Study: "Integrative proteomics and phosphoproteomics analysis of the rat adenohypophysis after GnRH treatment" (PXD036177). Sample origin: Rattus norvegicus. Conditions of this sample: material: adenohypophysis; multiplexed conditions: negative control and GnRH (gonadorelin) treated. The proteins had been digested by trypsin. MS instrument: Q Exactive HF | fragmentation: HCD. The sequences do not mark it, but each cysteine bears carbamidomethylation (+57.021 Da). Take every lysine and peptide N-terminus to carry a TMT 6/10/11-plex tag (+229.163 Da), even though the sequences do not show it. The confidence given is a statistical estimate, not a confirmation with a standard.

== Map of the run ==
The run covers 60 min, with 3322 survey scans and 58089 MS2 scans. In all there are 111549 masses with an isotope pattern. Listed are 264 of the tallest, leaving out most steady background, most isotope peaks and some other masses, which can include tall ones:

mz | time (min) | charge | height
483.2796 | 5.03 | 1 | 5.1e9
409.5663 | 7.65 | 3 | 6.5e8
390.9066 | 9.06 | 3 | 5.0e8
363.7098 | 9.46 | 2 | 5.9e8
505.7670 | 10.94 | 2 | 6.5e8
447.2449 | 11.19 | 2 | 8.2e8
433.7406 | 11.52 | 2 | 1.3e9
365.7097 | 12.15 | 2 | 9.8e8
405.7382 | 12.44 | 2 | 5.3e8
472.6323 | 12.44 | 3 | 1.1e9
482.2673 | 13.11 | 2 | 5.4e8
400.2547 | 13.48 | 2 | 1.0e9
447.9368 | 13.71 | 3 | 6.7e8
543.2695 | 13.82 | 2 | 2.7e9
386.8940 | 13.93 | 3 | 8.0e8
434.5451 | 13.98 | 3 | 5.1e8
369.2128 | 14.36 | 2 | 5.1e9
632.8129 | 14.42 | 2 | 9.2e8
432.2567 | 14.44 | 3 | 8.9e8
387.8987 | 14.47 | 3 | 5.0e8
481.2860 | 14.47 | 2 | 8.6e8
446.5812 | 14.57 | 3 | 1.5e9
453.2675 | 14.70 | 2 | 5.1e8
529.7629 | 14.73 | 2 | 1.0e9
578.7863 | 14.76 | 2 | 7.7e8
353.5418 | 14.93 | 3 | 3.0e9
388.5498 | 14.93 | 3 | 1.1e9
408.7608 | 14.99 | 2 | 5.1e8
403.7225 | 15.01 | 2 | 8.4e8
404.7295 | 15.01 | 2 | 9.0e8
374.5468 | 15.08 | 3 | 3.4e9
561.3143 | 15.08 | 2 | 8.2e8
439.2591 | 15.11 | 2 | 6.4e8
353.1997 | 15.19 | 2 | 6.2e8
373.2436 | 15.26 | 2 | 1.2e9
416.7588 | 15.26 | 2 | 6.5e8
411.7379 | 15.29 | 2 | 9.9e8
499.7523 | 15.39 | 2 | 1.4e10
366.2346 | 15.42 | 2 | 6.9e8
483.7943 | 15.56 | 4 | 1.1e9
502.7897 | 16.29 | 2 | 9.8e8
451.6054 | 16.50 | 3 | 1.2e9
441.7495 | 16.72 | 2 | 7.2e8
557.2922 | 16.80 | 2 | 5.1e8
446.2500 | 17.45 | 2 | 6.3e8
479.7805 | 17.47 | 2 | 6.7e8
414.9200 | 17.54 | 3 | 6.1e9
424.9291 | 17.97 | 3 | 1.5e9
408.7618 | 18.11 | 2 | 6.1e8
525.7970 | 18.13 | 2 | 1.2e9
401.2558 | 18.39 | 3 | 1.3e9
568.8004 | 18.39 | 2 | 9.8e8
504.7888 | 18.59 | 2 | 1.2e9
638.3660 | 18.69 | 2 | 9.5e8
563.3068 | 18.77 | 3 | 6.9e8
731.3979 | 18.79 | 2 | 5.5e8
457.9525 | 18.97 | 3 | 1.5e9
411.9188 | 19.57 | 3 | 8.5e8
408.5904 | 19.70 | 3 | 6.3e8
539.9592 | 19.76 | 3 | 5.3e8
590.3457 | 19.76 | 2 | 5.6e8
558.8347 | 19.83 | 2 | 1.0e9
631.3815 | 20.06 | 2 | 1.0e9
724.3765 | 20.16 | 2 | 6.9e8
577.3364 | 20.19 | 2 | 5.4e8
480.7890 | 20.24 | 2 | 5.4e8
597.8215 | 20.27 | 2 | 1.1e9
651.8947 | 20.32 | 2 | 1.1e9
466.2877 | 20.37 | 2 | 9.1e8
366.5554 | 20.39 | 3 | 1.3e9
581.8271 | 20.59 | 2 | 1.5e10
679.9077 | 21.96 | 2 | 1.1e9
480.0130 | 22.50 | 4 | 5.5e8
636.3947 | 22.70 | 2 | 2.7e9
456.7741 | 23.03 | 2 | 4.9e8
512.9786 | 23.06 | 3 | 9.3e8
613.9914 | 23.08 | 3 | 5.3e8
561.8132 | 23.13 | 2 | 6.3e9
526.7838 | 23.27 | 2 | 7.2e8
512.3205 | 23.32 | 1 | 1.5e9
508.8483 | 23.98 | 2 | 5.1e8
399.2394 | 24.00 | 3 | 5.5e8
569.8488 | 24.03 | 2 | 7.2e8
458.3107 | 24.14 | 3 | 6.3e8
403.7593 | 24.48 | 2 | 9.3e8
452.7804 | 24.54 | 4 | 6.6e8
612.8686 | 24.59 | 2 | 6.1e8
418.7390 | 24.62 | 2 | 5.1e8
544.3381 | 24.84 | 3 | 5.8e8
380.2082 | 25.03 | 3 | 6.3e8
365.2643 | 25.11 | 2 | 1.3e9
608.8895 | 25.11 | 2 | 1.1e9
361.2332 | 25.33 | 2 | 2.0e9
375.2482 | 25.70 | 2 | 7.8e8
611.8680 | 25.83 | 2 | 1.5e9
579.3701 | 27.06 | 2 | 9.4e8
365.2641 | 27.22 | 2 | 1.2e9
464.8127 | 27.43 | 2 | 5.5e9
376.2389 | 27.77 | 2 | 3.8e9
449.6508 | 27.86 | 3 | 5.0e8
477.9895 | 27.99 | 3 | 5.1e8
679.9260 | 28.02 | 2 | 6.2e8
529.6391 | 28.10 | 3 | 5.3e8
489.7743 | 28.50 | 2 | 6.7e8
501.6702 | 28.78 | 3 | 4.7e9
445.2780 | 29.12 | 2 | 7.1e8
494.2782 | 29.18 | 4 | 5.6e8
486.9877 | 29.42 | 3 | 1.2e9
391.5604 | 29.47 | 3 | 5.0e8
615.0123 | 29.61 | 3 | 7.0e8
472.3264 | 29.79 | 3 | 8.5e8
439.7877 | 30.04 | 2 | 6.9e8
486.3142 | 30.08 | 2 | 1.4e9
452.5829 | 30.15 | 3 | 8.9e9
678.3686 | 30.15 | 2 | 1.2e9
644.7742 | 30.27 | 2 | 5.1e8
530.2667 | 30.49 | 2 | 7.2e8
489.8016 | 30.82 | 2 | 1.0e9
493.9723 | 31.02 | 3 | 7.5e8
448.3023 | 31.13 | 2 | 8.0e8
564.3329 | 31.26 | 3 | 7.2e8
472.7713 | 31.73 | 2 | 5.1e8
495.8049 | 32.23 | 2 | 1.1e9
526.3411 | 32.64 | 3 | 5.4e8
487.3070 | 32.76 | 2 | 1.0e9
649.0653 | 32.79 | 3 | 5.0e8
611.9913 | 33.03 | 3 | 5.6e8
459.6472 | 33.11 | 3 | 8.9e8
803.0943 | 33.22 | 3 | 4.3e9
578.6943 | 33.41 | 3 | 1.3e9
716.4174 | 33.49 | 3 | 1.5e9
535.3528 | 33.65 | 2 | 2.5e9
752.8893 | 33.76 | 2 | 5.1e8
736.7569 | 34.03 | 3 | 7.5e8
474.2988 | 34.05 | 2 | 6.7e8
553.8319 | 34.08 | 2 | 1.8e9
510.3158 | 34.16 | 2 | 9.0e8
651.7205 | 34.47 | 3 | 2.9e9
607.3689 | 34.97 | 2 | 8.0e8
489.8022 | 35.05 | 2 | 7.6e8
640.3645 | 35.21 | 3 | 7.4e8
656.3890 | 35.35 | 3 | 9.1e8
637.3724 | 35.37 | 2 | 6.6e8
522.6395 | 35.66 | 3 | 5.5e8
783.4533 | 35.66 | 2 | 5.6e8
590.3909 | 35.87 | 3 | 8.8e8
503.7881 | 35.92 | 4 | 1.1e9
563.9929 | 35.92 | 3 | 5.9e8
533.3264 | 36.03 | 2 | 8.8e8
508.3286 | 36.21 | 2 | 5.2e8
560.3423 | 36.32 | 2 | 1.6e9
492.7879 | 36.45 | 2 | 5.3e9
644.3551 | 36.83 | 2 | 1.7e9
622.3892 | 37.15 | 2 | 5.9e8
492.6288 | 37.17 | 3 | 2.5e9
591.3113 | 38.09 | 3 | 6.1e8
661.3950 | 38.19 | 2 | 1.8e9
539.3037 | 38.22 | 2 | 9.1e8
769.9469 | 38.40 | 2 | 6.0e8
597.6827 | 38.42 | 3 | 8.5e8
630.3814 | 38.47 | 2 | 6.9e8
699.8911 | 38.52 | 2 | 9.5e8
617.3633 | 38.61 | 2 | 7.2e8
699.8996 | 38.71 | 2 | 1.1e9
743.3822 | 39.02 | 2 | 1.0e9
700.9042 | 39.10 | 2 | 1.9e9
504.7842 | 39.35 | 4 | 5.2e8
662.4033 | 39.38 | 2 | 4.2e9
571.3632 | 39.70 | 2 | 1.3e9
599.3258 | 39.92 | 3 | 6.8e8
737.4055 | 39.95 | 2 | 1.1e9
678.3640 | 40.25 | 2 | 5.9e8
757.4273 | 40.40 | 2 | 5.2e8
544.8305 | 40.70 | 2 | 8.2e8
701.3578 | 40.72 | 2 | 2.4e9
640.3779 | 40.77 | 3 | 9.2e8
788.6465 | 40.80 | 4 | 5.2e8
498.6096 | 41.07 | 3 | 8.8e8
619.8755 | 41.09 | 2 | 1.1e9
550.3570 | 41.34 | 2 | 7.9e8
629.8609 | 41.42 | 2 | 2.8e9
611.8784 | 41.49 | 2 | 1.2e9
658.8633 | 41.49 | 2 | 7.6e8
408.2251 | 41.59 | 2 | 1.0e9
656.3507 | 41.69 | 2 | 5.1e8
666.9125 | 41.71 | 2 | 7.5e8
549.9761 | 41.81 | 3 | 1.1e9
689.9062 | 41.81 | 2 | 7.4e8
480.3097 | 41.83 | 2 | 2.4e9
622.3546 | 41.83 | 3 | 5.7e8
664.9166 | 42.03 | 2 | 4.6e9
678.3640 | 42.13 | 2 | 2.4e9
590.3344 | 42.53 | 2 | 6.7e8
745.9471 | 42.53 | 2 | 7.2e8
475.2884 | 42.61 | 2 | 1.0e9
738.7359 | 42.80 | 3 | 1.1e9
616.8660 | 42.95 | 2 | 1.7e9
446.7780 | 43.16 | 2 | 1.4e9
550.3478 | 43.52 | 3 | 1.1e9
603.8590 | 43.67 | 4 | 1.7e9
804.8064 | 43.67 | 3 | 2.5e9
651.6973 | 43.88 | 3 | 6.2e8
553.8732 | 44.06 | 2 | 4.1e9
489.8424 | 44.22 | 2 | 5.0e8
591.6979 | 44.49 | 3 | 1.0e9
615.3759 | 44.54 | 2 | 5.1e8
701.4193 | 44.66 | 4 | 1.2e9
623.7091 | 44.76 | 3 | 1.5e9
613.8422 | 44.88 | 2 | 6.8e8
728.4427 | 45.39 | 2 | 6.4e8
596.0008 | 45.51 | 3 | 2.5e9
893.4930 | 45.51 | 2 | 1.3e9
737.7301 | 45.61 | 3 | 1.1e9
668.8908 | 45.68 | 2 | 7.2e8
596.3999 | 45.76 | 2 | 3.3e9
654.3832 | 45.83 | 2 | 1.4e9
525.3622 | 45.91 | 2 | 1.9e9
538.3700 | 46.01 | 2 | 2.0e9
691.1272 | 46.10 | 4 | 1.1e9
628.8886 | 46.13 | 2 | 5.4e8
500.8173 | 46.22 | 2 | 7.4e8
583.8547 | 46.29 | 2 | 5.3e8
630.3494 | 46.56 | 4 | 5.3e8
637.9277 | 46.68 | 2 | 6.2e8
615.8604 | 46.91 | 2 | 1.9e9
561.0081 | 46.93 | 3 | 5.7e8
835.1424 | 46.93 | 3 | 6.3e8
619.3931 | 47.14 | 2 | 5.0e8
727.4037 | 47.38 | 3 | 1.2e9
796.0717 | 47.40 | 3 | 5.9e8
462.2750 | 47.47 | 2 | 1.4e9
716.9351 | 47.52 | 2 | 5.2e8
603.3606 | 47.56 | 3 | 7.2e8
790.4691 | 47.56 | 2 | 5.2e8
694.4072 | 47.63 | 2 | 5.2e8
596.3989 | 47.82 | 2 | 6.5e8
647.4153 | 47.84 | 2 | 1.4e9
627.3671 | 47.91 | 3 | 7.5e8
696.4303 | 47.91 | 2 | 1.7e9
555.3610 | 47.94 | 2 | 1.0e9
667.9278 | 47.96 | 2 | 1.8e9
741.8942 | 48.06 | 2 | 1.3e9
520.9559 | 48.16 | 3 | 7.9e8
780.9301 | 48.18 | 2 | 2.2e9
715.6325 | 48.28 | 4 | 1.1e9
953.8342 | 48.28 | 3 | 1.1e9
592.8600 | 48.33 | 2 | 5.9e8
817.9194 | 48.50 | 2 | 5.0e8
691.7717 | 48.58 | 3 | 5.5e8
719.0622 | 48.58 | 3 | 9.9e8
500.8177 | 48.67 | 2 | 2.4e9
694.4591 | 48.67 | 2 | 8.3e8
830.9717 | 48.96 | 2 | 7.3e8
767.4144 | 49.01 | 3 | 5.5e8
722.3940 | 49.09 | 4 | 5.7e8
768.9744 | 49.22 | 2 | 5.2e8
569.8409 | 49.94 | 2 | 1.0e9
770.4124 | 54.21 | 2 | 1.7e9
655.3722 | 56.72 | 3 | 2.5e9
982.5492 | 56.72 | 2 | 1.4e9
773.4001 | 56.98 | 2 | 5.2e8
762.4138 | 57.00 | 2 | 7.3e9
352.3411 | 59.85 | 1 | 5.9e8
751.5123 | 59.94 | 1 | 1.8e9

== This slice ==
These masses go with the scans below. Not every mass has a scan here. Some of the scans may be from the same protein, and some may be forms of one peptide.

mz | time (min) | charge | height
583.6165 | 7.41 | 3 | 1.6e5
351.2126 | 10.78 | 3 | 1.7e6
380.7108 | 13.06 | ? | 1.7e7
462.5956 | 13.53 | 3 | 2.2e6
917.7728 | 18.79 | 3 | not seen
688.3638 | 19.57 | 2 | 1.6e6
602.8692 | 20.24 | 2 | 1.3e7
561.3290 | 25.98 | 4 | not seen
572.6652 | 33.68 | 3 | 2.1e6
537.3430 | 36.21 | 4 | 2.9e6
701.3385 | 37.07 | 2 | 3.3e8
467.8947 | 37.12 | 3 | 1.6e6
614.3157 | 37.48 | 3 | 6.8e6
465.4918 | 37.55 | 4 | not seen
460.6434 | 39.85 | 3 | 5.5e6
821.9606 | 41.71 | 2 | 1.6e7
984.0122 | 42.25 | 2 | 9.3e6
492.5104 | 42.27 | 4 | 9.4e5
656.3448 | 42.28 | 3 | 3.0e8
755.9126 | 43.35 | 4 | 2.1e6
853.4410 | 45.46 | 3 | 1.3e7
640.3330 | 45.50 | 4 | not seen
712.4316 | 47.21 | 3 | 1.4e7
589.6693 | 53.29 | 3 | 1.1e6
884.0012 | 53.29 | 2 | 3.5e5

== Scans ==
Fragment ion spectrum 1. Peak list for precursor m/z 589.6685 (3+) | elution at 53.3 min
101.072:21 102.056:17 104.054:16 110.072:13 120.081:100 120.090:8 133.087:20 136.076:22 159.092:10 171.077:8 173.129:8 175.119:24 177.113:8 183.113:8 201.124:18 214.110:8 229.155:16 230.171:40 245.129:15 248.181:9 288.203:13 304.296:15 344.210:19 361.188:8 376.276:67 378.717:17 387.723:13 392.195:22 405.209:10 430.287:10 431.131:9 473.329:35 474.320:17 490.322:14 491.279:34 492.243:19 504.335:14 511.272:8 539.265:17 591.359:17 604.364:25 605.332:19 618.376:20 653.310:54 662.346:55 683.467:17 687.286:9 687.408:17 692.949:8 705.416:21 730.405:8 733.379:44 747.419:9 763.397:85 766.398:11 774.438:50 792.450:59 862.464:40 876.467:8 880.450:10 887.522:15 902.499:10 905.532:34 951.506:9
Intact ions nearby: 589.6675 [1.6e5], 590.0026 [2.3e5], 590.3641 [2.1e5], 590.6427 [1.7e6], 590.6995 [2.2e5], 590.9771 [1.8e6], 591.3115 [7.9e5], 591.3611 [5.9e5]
Matched peaks:
mz,ion
175.119,y1 +R
405.209,y3 +TE
492.243,y4 +S
605.332,y5 +L
662.346,y6 +G
763.397,y7 +T
862.464,y8 +V
344.210,b1 +N
491.279,b2 +F
604.364,b3 +L
705.416,b4 +T
792.450,b5 +S
905.532,b6 +L
687.408,b4-18
774.438,b5-18
887.522,b6-18
173.129,internal SL-28
183.113,internal SL-18
201.124,internal SL
102.056,Imm-E
120.081,Imm-F
230.171,intact tag
Best hit: NFLTSLVTGLSTER
How sure: firm
Other contenders: n/a
Protein: E3 ubiquitin-protein ligase listerin (Ltn1, F1M9Q3)

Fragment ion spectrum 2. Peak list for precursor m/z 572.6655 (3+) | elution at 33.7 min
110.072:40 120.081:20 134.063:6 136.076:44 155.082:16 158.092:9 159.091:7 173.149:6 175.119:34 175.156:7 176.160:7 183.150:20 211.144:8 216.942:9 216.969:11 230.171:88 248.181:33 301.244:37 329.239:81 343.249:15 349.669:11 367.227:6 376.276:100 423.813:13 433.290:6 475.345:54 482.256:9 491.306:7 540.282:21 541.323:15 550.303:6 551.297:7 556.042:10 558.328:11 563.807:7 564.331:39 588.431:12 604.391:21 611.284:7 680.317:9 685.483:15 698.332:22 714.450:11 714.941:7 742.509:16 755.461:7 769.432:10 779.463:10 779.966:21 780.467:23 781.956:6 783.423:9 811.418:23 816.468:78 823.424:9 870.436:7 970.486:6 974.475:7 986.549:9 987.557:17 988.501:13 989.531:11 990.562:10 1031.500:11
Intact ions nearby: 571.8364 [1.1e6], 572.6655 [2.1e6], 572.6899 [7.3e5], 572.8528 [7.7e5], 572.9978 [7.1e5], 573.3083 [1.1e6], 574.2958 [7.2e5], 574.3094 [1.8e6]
Matched peaks:
mz,ion
376.276,y1 +K
475.345,y2 +V
588.431,y3 +I
685.483,y4 +P
343.249,y4^2
742.509,y5 +G
367.227,b1 +H
482.256,b2 +D
698.332,b4 +ES
349.669,b4^2
811.418,b5 +L
974.475,b6 +Y
1031.500,b7 +G
680.317,b4-18
783.423,a5
110.072,Imm-H
136.076,Imm-Y
230.171,intact tag
Best hit: HDESLYGPIVK
How sure: firm
Other contenders: n/a
Protein: Protein O-glucosyltransferase 2 (Poglut2, A0A8I6AI78)

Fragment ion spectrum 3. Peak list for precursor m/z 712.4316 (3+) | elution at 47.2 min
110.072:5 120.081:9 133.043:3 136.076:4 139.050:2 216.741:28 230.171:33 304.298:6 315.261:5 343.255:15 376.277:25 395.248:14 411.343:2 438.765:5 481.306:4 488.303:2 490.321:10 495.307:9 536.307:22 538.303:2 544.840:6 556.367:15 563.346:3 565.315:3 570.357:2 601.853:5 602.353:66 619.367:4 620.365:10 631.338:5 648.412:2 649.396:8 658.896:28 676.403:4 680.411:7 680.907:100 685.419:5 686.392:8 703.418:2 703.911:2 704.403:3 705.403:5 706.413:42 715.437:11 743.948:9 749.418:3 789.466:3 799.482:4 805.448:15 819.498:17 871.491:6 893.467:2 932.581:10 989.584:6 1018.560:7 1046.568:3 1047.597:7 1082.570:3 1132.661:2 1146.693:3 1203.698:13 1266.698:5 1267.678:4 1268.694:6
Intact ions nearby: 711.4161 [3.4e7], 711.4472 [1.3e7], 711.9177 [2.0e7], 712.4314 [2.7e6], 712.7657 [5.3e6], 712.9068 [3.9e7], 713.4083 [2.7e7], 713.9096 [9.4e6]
Matched peaks:
mz,ion
376.277,y1 +K
536.307,y2 +C
649.396,y3 +I
706.413,y4 +G
819.498,y5 +I
932.581,y6 +I
395.248,b3^2 +SKD
438.765,b4^2 +S
495.307,b5^2 +L
544.840,b6^2 +V
1203.698,b7 +D
602.353,b7^2
658.896,b8^2 +I
715.437,b9^2 +I
743.948,b10^2 +G
133.043,Imm-C(cam)
230.171,intact tag
Best hit: SKDSLVDIIGICK
How sure: firm
Other contenders: n/a
Protein: Replication protein A subunit (Rpa1, A0A0G2KAT3)

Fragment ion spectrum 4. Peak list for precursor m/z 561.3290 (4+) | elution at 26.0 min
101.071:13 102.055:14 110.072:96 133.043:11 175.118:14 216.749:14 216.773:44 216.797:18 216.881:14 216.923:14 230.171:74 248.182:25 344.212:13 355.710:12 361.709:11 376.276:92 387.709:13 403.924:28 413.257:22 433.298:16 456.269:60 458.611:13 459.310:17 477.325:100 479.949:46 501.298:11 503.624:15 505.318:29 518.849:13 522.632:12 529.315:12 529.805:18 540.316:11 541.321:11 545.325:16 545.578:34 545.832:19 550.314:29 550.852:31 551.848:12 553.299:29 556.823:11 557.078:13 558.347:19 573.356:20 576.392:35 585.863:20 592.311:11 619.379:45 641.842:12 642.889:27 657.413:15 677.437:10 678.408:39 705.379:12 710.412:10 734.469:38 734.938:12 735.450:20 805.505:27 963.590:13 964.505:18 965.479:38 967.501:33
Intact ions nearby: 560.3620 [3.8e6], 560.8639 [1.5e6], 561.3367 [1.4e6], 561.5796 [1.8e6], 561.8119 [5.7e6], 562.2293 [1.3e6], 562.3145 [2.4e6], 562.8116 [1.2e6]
Matched peaks:
mz,ion
376.276,y1 +K
387.709,y4^2 +HNM[Oxidation]
585.863,b7^2
642.889,b8^2 +N
678.408,b9^2 +A
734.938,b10^2 +L
459.310,y2-64
573.356,y3-64
710.412,y4-64
355.710,y4-64^2
592.311,y8-17^2
556.823,precursor-18^4
557.078,precursor-17^4
101.071,Imm-Q
102.055,Imm-E
110.072,Imm-H
230.171,intact tag
Best hit: KAALEAQNALHNM[Oxidation]K
How sure: good
Other contenders: n/a
Protein: CUGBP Elav-like family member 1 (Celf1, Q4QQT3)

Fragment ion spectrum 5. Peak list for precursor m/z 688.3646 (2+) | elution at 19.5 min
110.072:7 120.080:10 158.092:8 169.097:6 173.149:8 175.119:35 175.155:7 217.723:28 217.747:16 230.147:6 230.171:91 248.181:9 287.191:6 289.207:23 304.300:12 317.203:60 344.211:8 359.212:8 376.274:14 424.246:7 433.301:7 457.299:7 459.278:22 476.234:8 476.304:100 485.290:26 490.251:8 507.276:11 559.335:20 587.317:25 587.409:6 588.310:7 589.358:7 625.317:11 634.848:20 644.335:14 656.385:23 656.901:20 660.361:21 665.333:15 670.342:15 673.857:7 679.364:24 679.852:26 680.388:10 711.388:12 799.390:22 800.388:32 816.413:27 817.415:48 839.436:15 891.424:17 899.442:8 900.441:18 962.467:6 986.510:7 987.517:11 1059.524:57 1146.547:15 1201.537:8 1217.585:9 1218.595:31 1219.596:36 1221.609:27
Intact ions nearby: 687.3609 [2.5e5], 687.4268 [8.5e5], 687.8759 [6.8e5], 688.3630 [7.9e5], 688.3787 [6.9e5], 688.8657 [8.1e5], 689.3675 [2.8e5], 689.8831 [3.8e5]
Matched peaks:
mz,ion
175.119,y1 +R
665.333,y5
891.424,y7 +PE
962.467,y8 +A
1059.524,y9 +P
317.203,b1 +S
485.290,b3 +PA
711.388,b5 +PE
839.436,b6 +Q
986.510,b7 +F
158.092,y1-17
289.207,a1
457.299,a3
679.364,precursor-18^2
679.852,precursor-17^2
120.080,Imm-F
230.171,intact tag
Best hit: SPAPEQFQSR
How sure: firm
Other contenders: n/a
Protein: SH3 domain-binding protein 4 (Sh3bp4, Q9JJS5)

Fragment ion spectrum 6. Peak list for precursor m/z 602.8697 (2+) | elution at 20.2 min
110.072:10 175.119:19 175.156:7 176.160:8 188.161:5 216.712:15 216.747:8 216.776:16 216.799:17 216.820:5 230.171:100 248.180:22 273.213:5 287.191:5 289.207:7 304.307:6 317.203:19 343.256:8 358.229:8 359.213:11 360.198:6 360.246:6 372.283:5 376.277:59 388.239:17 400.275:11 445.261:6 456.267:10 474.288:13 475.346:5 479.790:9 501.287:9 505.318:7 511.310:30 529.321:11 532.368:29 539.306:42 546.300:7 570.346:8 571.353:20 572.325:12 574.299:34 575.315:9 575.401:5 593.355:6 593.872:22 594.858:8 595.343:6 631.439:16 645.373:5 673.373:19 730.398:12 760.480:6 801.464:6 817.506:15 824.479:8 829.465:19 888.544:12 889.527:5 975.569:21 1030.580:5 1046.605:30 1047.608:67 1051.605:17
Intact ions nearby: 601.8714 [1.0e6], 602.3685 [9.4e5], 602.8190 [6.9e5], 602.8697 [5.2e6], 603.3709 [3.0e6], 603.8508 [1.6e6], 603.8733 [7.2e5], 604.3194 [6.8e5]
Matched peaks:
mz,ion
376.277,y1 +K
475.346,y2 +V
532.368,y3 +G
631.439,y4 +V
760.480,y5 +E
817.506,y6 +G
888.544,y7 +A
317.203,b1 +S
388.239,b2 +A
445.261,b3 +G
574.299,b4 +E
673.373,b5 +V
730.398,b6 +G
829.465,b7 +V
289.207,a1
360.246,a2
593.872,precursor-18^2
230.171,intact tag
Best hit: SAGEVGVK
How sure: firm
Other contenders: n/a
Protein: Replication protein A subunit (Rpa1, A0A0G2KAT3)

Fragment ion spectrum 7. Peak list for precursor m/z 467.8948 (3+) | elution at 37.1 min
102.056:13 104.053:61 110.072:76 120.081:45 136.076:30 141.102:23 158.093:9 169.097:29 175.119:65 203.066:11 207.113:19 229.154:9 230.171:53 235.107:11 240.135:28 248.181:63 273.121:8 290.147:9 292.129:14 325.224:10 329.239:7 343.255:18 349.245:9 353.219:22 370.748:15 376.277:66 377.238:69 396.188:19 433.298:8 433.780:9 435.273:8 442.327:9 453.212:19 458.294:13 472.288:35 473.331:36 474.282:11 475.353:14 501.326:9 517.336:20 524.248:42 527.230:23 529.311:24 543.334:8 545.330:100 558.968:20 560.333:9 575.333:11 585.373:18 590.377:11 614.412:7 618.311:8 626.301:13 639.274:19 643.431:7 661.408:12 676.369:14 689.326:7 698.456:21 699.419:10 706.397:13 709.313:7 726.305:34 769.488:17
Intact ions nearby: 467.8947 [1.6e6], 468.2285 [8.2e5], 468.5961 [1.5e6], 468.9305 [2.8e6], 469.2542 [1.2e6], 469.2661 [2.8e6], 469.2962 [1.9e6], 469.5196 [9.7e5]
Matched peaks:
mz,ion
175.119,y1 +R
290.147,y2 +D
453.212,y3 +Y
524.248,y4 +A
639.274,y5 +D
726.305,y6 +S
377.238,b1 +F
545.330,b3 +PA
676.369,b4 +M
158.093,y1-17
273.121,y2-17
349.245,a1
517.336,a3
104.053,Imm-M
120.081,Imm-F
136.076,Imm-Y
230.171,intact tag
Best hit: FPAMSDAYDR
How sure: firm
Other contenders: n/a
Protein: Purine nucleoside phosphorylase (Pnp, P85973)

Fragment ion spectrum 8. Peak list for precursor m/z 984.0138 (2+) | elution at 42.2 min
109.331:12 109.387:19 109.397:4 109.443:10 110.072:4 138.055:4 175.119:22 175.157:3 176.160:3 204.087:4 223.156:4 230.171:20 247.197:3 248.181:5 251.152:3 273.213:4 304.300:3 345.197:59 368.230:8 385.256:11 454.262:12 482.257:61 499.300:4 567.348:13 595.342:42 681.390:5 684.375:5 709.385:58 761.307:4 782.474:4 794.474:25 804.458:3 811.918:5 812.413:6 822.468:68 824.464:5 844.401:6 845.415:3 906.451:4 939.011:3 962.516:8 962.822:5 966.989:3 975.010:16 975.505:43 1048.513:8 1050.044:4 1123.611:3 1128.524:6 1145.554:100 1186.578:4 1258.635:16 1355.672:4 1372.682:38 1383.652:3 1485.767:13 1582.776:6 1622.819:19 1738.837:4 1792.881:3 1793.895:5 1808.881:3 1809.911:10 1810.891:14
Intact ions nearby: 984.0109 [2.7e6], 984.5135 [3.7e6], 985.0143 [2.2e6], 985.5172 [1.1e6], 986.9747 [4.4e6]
Matched peaks:
mz,ion
175.119,y1 +R
385.256,y3 +PL
499.300,y4 +N
684.375,y6 +GQ
1145.554,y10
1258.635,y11 +L
1372.682,y12 +N
1485.767,y13 +I
1622.819,y14 +H
811.918,y14^2
345.197,b1 +D
482.257,b2 +H
595.342,b3 +I
709.385,b4 +N
822.468,b5 +L
1123.611,b8 +PGF
1582.776,b12
368.230,y3-17
1128.524,y10-17
804.458,b5-18
454.262,a2
567.348,a3
681.390,a4
794.474,a5
975.010,precursor-18^2
975.505,precursor-17^2
223.156,internal HI-28
251.152,internal HI
110.072,Imm-H
230.171,intact tag
812.413,y14^2 M+1
Best hit: DHINLPGFCGQNPLR
How sure: firm
Other contenders: n/a
Protein: Purine nucleoside phosphorylase (Pnp, P85973)

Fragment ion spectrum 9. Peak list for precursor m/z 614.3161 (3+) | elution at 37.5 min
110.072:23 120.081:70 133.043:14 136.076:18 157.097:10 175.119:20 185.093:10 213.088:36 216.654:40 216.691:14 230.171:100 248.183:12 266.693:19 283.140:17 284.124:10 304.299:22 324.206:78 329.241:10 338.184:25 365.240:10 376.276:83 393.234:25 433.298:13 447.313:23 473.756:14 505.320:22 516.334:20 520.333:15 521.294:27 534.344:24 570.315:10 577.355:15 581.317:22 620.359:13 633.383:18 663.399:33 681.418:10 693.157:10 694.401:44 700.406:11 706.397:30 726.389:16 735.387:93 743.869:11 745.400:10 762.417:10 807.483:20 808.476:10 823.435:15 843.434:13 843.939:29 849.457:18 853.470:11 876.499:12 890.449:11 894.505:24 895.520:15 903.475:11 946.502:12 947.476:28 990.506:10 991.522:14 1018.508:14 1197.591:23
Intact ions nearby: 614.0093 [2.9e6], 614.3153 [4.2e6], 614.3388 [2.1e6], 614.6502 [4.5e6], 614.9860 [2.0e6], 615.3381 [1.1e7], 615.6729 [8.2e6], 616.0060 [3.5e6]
Matched peaks:
mz,ion
376.276,y1 +K
447.313,y2 +A
516.334,y3 +S[Dehydrated]
663.399,y4 +F
823.435,y5 +C
393.234,b1 +Y
521.294,b2 +Q
620.359,b3 +V
735.387,b4 +D
947.476,b6 +PD
1018.508,b7 +A
365.240,a1
990.506,a7
284.124,internal PDA
120.081,Imm-F
133.043,Imm-C(cam)
136.076,Imm-Y
230.171,intact tag
Best hit: YQVDPDACFS[Dehydrated]AK
How sure: good
Other contenders: n/a
Protein: Non-selective voltage-gated ion channel VDAC1 (Vdac1, Q9Z2L0)

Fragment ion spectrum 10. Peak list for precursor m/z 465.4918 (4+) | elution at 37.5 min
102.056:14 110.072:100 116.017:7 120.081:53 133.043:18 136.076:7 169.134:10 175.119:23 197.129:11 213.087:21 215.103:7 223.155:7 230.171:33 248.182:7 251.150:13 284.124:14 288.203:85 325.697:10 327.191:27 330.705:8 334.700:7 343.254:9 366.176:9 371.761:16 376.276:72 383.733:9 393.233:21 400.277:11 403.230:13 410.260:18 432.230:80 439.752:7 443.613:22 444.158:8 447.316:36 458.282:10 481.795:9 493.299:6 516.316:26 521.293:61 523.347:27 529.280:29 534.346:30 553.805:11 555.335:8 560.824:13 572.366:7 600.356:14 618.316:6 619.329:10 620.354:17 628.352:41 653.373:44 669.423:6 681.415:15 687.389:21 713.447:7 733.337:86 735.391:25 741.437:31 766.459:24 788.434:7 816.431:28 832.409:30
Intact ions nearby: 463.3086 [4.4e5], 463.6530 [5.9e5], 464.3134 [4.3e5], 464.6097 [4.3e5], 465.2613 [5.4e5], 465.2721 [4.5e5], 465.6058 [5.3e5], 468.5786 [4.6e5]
Compared with scan 9, the neutral mass is about 18.01 Da heavier. Recurring here: that scan's b1, b2, b4, y1 and y2. Shifted by that mass: scan 9's y3 to 534.346, y4 to 681.415.
Matched peaks:
mz,ion
376.276,y1 +K
447.316,y2 +A
534.346,y3 +S
681.415,y4 +F
393.233,b1 +Y
521.293,b2 +Q
735.391,b4 +VD
493.299,a2
284.124,internal PDA
444.158,internal PDAC
120.081,Imm-F
133.043,Imm-C(cam)
136.076,Imm-Y
230.171,intact tag
Best hit: YQVDPDACFSAK
How sure: firm
Other contenders: n/a
Protein: Non-selective voltage-gated ion channel VDAC1 (Vdac1, Q9Z2L0)
Further peaks fit a co-eluting peptide: SDPVLHIDLR, charge 3, m/z 465.27; its peaks: y1 175.119, y2 288.203, y3 403.230, b2 432.230, y4 516.316, b3 529.280, b4 628.352, y5 653.373, b5 741.437, y6 766.459

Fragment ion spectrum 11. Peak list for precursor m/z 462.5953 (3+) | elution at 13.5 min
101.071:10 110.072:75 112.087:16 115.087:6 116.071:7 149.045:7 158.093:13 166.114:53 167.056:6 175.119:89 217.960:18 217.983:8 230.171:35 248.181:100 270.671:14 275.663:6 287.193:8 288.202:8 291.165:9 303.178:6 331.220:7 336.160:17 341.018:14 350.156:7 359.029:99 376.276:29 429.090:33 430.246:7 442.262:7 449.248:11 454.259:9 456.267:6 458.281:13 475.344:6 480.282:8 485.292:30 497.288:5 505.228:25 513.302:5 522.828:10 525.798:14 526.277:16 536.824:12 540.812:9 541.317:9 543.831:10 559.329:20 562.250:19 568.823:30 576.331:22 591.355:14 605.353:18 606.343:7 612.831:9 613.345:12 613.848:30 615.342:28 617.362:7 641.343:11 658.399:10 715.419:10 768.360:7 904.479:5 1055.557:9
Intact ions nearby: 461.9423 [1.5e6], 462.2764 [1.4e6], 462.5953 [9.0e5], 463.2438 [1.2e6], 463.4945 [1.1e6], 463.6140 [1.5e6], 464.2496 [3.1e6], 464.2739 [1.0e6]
Matched peaks:
mz,ion
175.119,y1 +R
331.220,y2 +R
166.114,y2^2
458.281,b2 +VE
559.329,b3 +T
658.399,b4 +V
715.419,b5 +G
1055.557,b8 +QPD
158.093,y1-17
526.277,y4-17
541.317,b3-18
101.071,Imm-Q
112.087,Imm-R-17
230.171,intact tag
Best hit: VETVGQPDRR
How sure: firm
Other contenders: n/a
Protein: Cytokine receptor-like factor 3 (Crlf3, A0A8I6AEZ7)

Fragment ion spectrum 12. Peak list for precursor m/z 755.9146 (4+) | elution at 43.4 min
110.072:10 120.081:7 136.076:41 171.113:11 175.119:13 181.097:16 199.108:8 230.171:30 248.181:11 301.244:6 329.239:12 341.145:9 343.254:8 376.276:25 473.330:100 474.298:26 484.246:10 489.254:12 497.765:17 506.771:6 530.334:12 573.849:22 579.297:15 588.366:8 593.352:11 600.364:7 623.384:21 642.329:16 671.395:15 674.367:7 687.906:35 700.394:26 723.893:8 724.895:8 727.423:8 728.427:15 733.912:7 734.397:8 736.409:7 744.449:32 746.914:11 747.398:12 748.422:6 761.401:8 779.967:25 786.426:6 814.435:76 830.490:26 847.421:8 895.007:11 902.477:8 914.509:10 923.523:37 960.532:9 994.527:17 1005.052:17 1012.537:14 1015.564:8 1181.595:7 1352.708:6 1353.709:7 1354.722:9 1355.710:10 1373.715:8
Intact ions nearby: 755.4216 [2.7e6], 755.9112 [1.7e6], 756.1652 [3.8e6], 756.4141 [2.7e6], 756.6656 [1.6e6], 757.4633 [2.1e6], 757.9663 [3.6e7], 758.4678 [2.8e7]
Matched peaks:
mz,ion
376.276,y1 +K
473.330,y2 +P
530.334,y5^2 +NKD
573.849,y6^2 +S
623.384,y7^2 +V
687.906,y8^2 +E
744.449,y9^2 +I
779.967,y10^2 +A
830.490,y11^2 +T
895.007,y12^2 +E
923.523,y13^2 +G
1005.052,y14^2 +Y
736.409,y16^3 +PT
343.254,b1 +L
474.298,b2 +M
700.394,b4 +PE
814.435,b5 +N
1012.537,b7 +PT
914.509,y13-18^2
994.527,b7-18
171.113,internal PT-28
181.097,internal PT-18
199.108,internal PT
341.145,internal PEN
674.367,internal SNKD
136.076,Imm-Y
230.171,intact tag
Best hit: LMPENPTYGETAIEVSNKDPK
How sure: firm
Other contenders: n/a
Protein: E3 ubiquitin-protein ligase listerin (Ltn1, F1M9Q3)

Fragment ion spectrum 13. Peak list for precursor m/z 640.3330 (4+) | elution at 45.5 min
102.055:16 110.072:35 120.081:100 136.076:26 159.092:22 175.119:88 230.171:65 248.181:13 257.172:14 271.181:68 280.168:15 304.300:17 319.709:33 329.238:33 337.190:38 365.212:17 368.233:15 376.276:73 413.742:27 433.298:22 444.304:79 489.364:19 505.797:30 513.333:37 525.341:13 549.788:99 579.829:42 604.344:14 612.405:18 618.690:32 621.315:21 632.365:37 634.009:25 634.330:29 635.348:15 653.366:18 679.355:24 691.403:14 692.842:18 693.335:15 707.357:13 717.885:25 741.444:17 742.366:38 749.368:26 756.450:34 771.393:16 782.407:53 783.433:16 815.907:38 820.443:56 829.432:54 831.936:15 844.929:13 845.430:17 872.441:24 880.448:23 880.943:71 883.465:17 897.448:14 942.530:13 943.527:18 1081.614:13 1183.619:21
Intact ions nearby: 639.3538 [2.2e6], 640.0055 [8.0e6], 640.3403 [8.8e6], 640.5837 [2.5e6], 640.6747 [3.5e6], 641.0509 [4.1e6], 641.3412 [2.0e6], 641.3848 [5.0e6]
Matched peaks:
mz,ion
175.119,y1 +R
621.315,y5
749.368,y6 +Q
579.829,b6^2
653.366,b7^2 +F
717.885,b8^2 +E
782.407,b9^2 +E
831.936,b10^2 +V
942.530,b4-17
102.055,Imm-E
120.081,Imm-F
230.171,intact tag
Best hit: EKNEQAFEEVFQNANFR
How sure: firm
Other contenders: n/a
Protein: Replication protein A subunit (Rpa1, A0A0G2KAT3)

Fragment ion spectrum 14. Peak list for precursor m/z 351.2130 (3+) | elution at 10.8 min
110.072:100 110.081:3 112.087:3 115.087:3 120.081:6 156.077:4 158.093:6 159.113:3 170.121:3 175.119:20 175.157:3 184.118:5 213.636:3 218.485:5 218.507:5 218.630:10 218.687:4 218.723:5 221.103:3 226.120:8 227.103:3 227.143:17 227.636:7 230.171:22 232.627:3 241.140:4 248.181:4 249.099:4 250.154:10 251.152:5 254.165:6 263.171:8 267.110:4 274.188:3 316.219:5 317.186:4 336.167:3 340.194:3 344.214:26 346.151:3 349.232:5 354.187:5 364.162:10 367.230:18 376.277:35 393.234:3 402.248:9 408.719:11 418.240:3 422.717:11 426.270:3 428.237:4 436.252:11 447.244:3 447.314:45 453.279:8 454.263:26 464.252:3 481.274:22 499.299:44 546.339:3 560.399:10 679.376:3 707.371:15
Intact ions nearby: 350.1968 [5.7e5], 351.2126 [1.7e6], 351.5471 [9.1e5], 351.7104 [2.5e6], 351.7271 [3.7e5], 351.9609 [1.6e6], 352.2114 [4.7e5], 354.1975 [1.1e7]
Matched peaks:
mz,ion
175.119,y1 +R
274.188,y2 +V
402.248,y3 +Q
499.299,y4 +P
250.154,y4^2
367.230,b1 +H
184.118,b1^2
454.263,b2 +S
227.636,b2^2
158.093,y1-17
436.252,b2-18
218.630,b2-18^2
426.270,a2
226.120,internal PQ
110.072,Imm-H
112.087,Imm-R-17
230.171,intact tag
Best hit: HSVPQVR
How sure: firm
Other contenders: n/a
Protein: E3 ubiquitin-protein ligase listerin (Ltn1, F1M9Q3)

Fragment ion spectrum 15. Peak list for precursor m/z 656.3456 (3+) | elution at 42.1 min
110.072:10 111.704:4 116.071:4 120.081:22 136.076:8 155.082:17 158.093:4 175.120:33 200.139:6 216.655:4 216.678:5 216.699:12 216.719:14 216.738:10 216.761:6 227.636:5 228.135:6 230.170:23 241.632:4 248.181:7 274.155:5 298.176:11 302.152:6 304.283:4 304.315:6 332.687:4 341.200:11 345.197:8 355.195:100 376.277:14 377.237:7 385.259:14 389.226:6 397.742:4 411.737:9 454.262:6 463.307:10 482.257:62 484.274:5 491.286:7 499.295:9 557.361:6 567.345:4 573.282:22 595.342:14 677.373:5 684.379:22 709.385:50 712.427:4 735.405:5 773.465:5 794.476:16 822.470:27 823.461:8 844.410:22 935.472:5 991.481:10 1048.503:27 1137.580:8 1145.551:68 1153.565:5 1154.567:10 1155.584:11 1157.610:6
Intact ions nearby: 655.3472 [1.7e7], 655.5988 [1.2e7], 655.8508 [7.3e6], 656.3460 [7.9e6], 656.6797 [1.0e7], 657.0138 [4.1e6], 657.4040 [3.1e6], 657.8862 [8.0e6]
The same neutral mass as scan 8, at another charge and at about the same time. Shared peaks include scan 8's b3, b4, b5, y1, y3, y4, y6 and y10.
Matched peaks:
mz,ion
175.120,y1 +R
385.259,y3 +PL
499.295,y4 +N
684.379,y6 +GQ
844.410,y7 +C
991.481,y8 +F
1048.503,y9 +G
1145.551,y10 +P
573.282,y10^2
345.197,b1 +D
482.257,b2 +H
241.632,b2^2
595.342,b3 +I
298.176,b3^2
709.385,b4 +N
355.195,b4^2
822.470,b5 +L
411.737,b5^2
158.093,y1-17
454.262,a2
567.345,a3
794.476,a5
155.082,internal PG
200.139,internal IN-28
228.135,internal IN
302.152,internal PGF
110.072,Imm-H
120.081,Imm-F
230.170,intact tag
Best hit: DHINLPGFCGQNPLR
How sure: firm
Other contenders: n/a
Protein: Purine nucleoside phosphorylase (Pnp, P85973)

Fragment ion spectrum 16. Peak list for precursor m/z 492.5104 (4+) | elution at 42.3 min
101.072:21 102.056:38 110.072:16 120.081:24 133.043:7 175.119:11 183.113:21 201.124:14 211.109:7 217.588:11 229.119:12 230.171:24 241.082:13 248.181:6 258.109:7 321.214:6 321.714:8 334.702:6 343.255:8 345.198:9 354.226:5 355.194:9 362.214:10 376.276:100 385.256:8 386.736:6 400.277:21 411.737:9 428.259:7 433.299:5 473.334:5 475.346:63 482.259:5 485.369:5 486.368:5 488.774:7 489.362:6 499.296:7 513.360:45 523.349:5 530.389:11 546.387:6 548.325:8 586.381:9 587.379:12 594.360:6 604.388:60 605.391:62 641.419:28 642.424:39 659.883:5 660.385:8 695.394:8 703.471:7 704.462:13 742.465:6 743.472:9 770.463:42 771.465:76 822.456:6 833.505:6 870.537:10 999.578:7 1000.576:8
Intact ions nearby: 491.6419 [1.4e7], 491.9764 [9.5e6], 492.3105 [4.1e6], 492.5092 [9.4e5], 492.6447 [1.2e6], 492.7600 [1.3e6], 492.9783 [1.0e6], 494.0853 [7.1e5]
Same neutral mass as scan 8, at another charge and at about the same time. Shared peaks include that scan's b1, b2, b5, y1, y3 and y4.
Matched peaks:
mz,ion
175.119,y1 +R
385.256,y3 +PL
499.296,y4 +N
345.198,b1 +D
482.259,b2 +H
355.194,b4^2 +IN
822.456,b5 +L
411.737,b5^2
488.774,b7^2 +PG
101.072,Imm-Q
110.072,Imm-H
120.081,Imm-F
133.043,Imm-C(cam)
230.171,intact tag
Best hit: DHINLPGFCGQNPLR
How sure: good
Other contenders: n/a
Protein: Purine nucleoside phosphorylase (Pnp, P85973)
Further peaks fit a co-eluting peptide: IGLQEVEVK, charge 3, m/z 491.64; its peaks: y1 376.276, b2 400.277, y2 475.346, b3 513.360, y3 604.388, b4 641.419, b5 770.463

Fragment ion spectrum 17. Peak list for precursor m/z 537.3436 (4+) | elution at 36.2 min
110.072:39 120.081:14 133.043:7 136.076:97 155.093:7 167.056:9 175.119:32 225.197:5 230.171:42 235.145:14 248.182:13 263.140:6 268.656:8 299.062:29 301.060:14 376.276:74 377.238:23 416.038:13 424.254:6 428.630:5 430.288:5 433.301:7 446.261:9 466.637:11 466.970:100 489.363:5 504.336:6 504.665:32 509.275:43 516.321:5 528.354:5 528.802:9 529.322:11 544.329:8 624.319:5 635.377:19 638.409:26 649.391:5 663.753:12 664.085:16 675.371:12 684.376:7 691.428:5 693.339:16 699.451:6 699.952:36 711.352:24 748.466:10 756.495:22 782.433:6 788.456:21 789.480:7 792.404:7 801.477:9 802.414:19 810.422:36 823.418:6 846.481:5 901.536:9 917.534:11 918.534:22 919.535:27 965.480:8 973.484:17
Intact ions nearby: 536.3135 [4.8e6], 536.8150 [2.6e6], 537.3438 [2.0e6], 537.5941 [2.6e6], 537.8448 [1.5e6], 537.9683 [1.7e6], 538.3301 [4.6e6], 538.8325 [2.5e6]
Matched peaks:
mz,ion
376.276,y1 +K
268.656,y2^2 +C
635.377,y3 +V
748.466,y4 +L
428.630,b5^3
699.952,b6^2 +D
466.970,b6^3
756.495,b7^2 +L
504.665,b7^3
133.043,Imm-C(cam)
230.171,intact tag
Best hit: KKPLEDLVCK
How sure: firm
Other contenders: n/a
Protein: E3 ubiquitin-protein ligase listerin (Ltn1, F1M9Q3)

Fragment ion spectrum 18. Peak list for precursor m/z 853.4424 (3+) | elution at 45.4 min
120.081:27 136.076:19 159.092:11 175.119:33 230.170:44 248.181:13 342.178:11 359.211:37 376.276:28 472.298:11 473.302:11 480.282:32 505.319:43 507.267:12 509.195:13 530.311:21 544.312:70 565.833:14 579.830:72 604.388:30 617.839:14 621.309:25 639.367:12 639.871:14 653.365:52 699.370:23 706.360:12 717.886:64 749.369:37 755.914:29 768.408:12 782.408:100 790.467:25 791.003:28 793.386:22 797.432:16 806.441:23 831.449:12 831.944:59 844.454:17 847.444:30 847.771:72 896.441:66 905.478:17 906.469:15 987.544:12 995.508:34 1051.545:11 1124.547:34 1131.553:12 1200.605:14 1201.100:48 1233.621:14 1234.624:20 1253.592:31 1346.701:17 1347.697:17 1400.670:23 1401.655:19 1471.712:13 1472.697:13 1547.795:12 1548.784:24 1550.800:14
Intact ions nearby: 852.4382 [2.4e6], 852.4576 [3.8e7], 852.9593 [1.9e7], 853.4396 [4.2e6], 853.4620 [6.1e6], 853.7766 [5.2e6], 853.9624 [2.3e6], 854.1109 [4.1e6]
The same neutral mass as scan 13, in a different charge state and at about the same time. Recurring here: scan 13's b6^2, b7^2, b8^2, b9^2, b10^2, y1, y5 and y6.
Matched peaks:
mz,ion
175.119,y1 +R
507.267,y4 +ANF
621.309,y5 +N
749.369,y6 +Q
896.441,y7 +F
995.508,y8 +V
1124.547,y9 +E
1253.592,y10 +E
1400.670,y11 +F
359.211,b1 +E
480.282,b4^2 +KNE
544.312,b5^2 +Q
579.830,b6^2 +A
653.365,b7^2 +F
717.886,b8^2 +E
782.408,b9^2 +E
831.944,b10^2 +V
905.478,b11^2 +F
847.444,precursor-18^3
847.771,precursor-17^3
120.081,Imm-F
230.170,intact tag
Best hit: EKNEQAFEEVFQNANFR
How sure: firm
Other contenders: n/a
Protein: Replication protein A subunit (Rpa1, A0A0G2KAT3)

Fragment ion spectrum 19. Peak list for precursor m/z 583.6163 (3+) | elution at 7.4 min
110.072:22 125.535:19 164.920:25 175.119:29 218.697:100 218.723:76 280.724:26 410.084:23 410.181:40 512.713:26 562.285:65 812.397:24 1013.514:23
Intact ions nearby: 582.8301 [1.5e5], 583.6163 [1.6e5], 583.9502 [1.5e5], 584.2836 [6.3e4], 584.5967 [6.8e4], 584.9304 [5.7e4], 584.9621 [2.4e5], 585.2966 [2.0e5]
Matched peaks: none
Best hit: unidentified

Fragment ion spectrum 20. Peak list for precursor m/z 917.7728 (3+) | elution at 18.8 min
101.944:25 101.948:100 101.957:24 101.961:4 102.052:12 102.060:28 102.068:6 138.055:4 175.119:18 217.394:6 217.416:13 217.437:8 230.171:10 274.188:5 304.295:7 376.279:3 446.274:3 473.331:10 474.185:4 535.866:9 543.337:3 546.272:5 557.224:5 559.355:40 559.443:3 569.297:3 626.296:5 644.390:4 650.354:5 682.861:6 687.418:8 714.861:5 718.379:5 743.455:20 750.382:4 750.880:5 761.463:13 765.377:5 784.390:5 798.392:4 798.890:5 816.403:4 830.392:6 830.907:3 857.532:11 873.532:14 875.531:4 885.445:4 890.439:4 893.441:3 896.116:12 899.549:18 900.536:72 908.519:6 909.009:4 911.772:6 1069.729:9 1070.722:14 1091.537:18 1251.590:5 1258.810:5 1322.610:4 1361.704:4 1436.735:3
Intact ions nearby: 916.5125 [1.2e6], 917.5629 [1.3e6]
Matched peaks:
mz,ion
376.279,y1 +K
650.354,y3 +CN
765.377,y4 +D
893.441,y5 +Q
1091.537,y7 +PT
546.272,y7^2
1251.590,y8 +C
626.296,y8^2
1322.610,y9 +A
569.297,b5^2
714.861,b7^2 +YQ
750.382,b8^2 +A
830.392,b9^2 +C
559.443,a1
896.116,precursor-64^3
911.772,precursor-17^3
230.171,intact tag
750.880,b8^2 M+1
Best hit: KENCM[Oxidation]YQACPTQDCNK picked at isotope +1
How sure: good
Other contenders: n/a
Protein: Replication protein A subunit (Rpa1, A0A0G2KAT3)

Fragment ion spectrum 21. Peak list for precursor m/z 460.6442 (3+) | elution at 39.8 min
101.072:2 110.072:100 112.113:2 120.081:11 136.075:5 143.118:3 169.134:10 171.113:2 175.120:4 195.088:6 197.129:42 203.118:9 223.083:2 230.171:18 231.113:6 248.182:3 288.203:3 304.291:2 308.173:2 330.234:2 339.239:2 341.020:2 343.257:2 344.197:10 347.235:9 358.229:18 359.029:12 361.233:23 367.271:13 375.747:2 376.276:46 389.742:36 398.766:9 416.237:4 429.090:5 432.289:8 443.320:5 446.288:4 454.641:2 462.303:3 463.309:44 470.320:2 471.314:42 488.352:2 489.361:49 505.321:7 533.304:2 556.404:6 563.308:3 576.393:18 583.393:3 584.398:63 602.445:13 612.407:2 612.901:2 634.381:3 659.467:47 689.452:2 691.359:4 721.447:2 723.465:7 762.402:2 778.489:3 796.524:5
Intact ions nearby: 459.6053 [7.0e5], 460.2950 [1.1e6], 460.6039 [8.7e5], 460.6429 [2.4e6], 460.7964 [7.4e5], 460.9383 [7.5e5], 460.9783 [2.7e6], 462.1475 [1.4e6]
Matched peaks:
mz,ion
376.276,y1 +K
489.361,y2 +L
602.445,y3 +I
659.467,y4 +G
330.234,y4^2
796.524,y5 +H
398.766,y5^2
358.229,b1 +Q
471.314,b2 +L
584.398,b3 +L
361.233,b4^2 +H
389.742,b5^2 +G
446.288,b6^2 +I
443.320,a2
556.404,a3
454.641,precursor-18^3
143.118,internal GI-28
171.113,internal GI
195.088,internal HG
308.173,internal LHG
101.072,Imm-Q
110.072,Imm-H
230.171,intact tag
Best hit: QLLHGILK
How sure: firm
Other contenders: n/a
Protein: E3 ubiquitin-protein ligase listerin (Ltn1, F1M9Q3)

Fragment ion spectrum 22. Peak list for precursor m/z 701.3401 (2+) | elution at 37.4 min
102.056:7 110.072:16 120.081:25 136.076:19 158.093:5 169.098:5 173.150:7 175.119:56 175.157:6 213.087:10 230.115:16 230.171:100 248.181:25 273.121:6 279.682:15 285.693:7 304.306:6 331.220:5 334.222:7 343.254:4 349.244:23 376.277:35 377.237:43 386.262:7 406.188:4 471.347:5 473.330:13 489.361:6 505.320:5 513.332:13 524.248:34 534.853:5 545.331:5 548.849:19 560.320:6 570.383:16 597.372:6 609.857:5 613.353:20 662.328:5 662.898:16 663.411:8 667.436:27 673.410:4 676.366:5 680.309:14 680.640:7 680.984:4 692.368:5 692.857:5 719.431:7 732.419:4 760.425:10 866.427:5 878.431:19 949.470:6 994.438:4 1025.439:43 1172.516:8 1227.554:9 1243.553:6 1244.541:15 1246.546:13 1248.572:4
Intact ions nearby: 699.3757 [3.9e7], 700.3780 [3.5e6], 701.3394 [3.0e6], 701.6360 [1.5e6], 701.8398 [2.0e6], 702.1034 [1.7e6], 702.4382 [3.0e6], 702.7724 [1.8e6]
The same neutral mass as scan 7, at another charge and at about the same time. Recurring here: scan 7's b1, b3, b4, y1 and y4.
Matched peaks:
mz,ion
175.119,y1 +R
524.248,y4 +AYD
1025.439,y9
377.237,b1 +F
545.331,b3 +PA
676.366,b4 +M
878.431,b6 +SD
949.470,b7 +A
1227.554,b9 +YD
158.093,y1-17
273.121,y2-17
349.244,a1
120.081,Imm-F
136.076,Imm-Y
230.171,intact tag
Best hit: FPAMSDAYDR
How sure: firm
Other contenders: n/a
Protein: Purine nucleoside phosphorylase (Pnp, P85973)

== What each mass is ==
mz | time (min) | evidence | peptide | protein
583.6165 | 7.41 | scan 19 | unknown | -
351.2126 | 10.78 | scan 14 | HSVPQVR | Ltn1
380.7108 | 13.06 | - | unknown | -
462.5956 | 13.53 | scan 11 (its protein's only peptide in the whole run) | VETVGQPDRR | Crlf3 (rests on one peptide)
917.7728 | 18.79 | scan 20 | KENCM[Oxidation]YQACPTQDCNK picked at isotope +1 | Rpa1
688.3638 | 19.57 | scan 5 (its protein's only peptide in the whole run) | SPAPEQFQSR | Sh3bp4 (rests on one peptide)
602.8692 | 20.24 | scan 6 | SAGEVGVK | Rpa1
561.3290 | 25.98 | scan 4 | KAALEAQNALHNM[Oxidation]K | Celf1
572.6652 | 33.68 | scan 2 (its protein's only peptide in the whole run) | HDESLYGPIVK | Poglut2 (rests on one peptide)
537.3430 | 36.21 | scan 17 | KKPLEDLVCK | Ltn1
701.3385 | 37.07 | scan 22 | FPAMSDAYDR | Pnp
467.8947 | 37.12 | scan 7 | FPAMSDAYDR | Pnp
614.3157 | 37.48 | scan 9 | YQVDPDACFS[Dehydrated]AK | Vdac1
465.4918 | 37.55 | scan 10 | YQVDPDACFSAK | Vdac1
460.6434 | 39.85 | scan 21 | QLLHGILK | Ltn1
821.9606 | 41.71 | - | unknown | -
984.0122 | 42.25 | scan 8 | DHINLPGFCGQNPLR | Pnp
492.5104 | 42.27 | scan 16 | DHINLPGFCGQNPLR | Pnp
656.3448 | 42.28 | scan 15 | DHINLPGFCGQNPLR | Pnp
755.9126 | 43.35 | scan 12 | LMPENPTYGETAIEVSNKDPK | Ltn1
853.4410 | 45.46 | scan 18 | EKNEQAFEEVFQNANFR | Rpa1
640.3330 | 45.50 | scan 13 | EKNEQAFEEVFQNANFR | Rpa1
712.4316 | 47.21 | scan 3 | SKDSLVDIIGICK | Rpa1
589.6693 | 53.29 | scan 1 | NFLTSLVTGLSTER | Ltn1
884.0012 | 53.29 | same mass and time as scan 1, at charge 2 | NFLTSLVTGLSTER | Ltn1

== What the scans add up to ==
- Scans 1, 12, 14, 17 and 21: 5 peptides of E3 ubiquitin-protein ligase listerin (Ltn1, F1M9Q3). These scans cover residues 297-303, 415-428, 619-628, 1216-1223 and 1551-1571 of its 1798 residues.
- Scans 3, 6, 13, 18 and 20: 4 peptides of Replication protein A subunit (Rpa1, A0A0G2KAT3). These scans cover residues 93-100, 301-313, 462-477 and 541-557 of its 603 residues.
- Scans 7, 8, 15, 16 and 22: 2 peptides of Purine nucleoside phosphorylase (Pnp, P85973). These scans cover residues 134-148 and 159-168 of its 289 residues.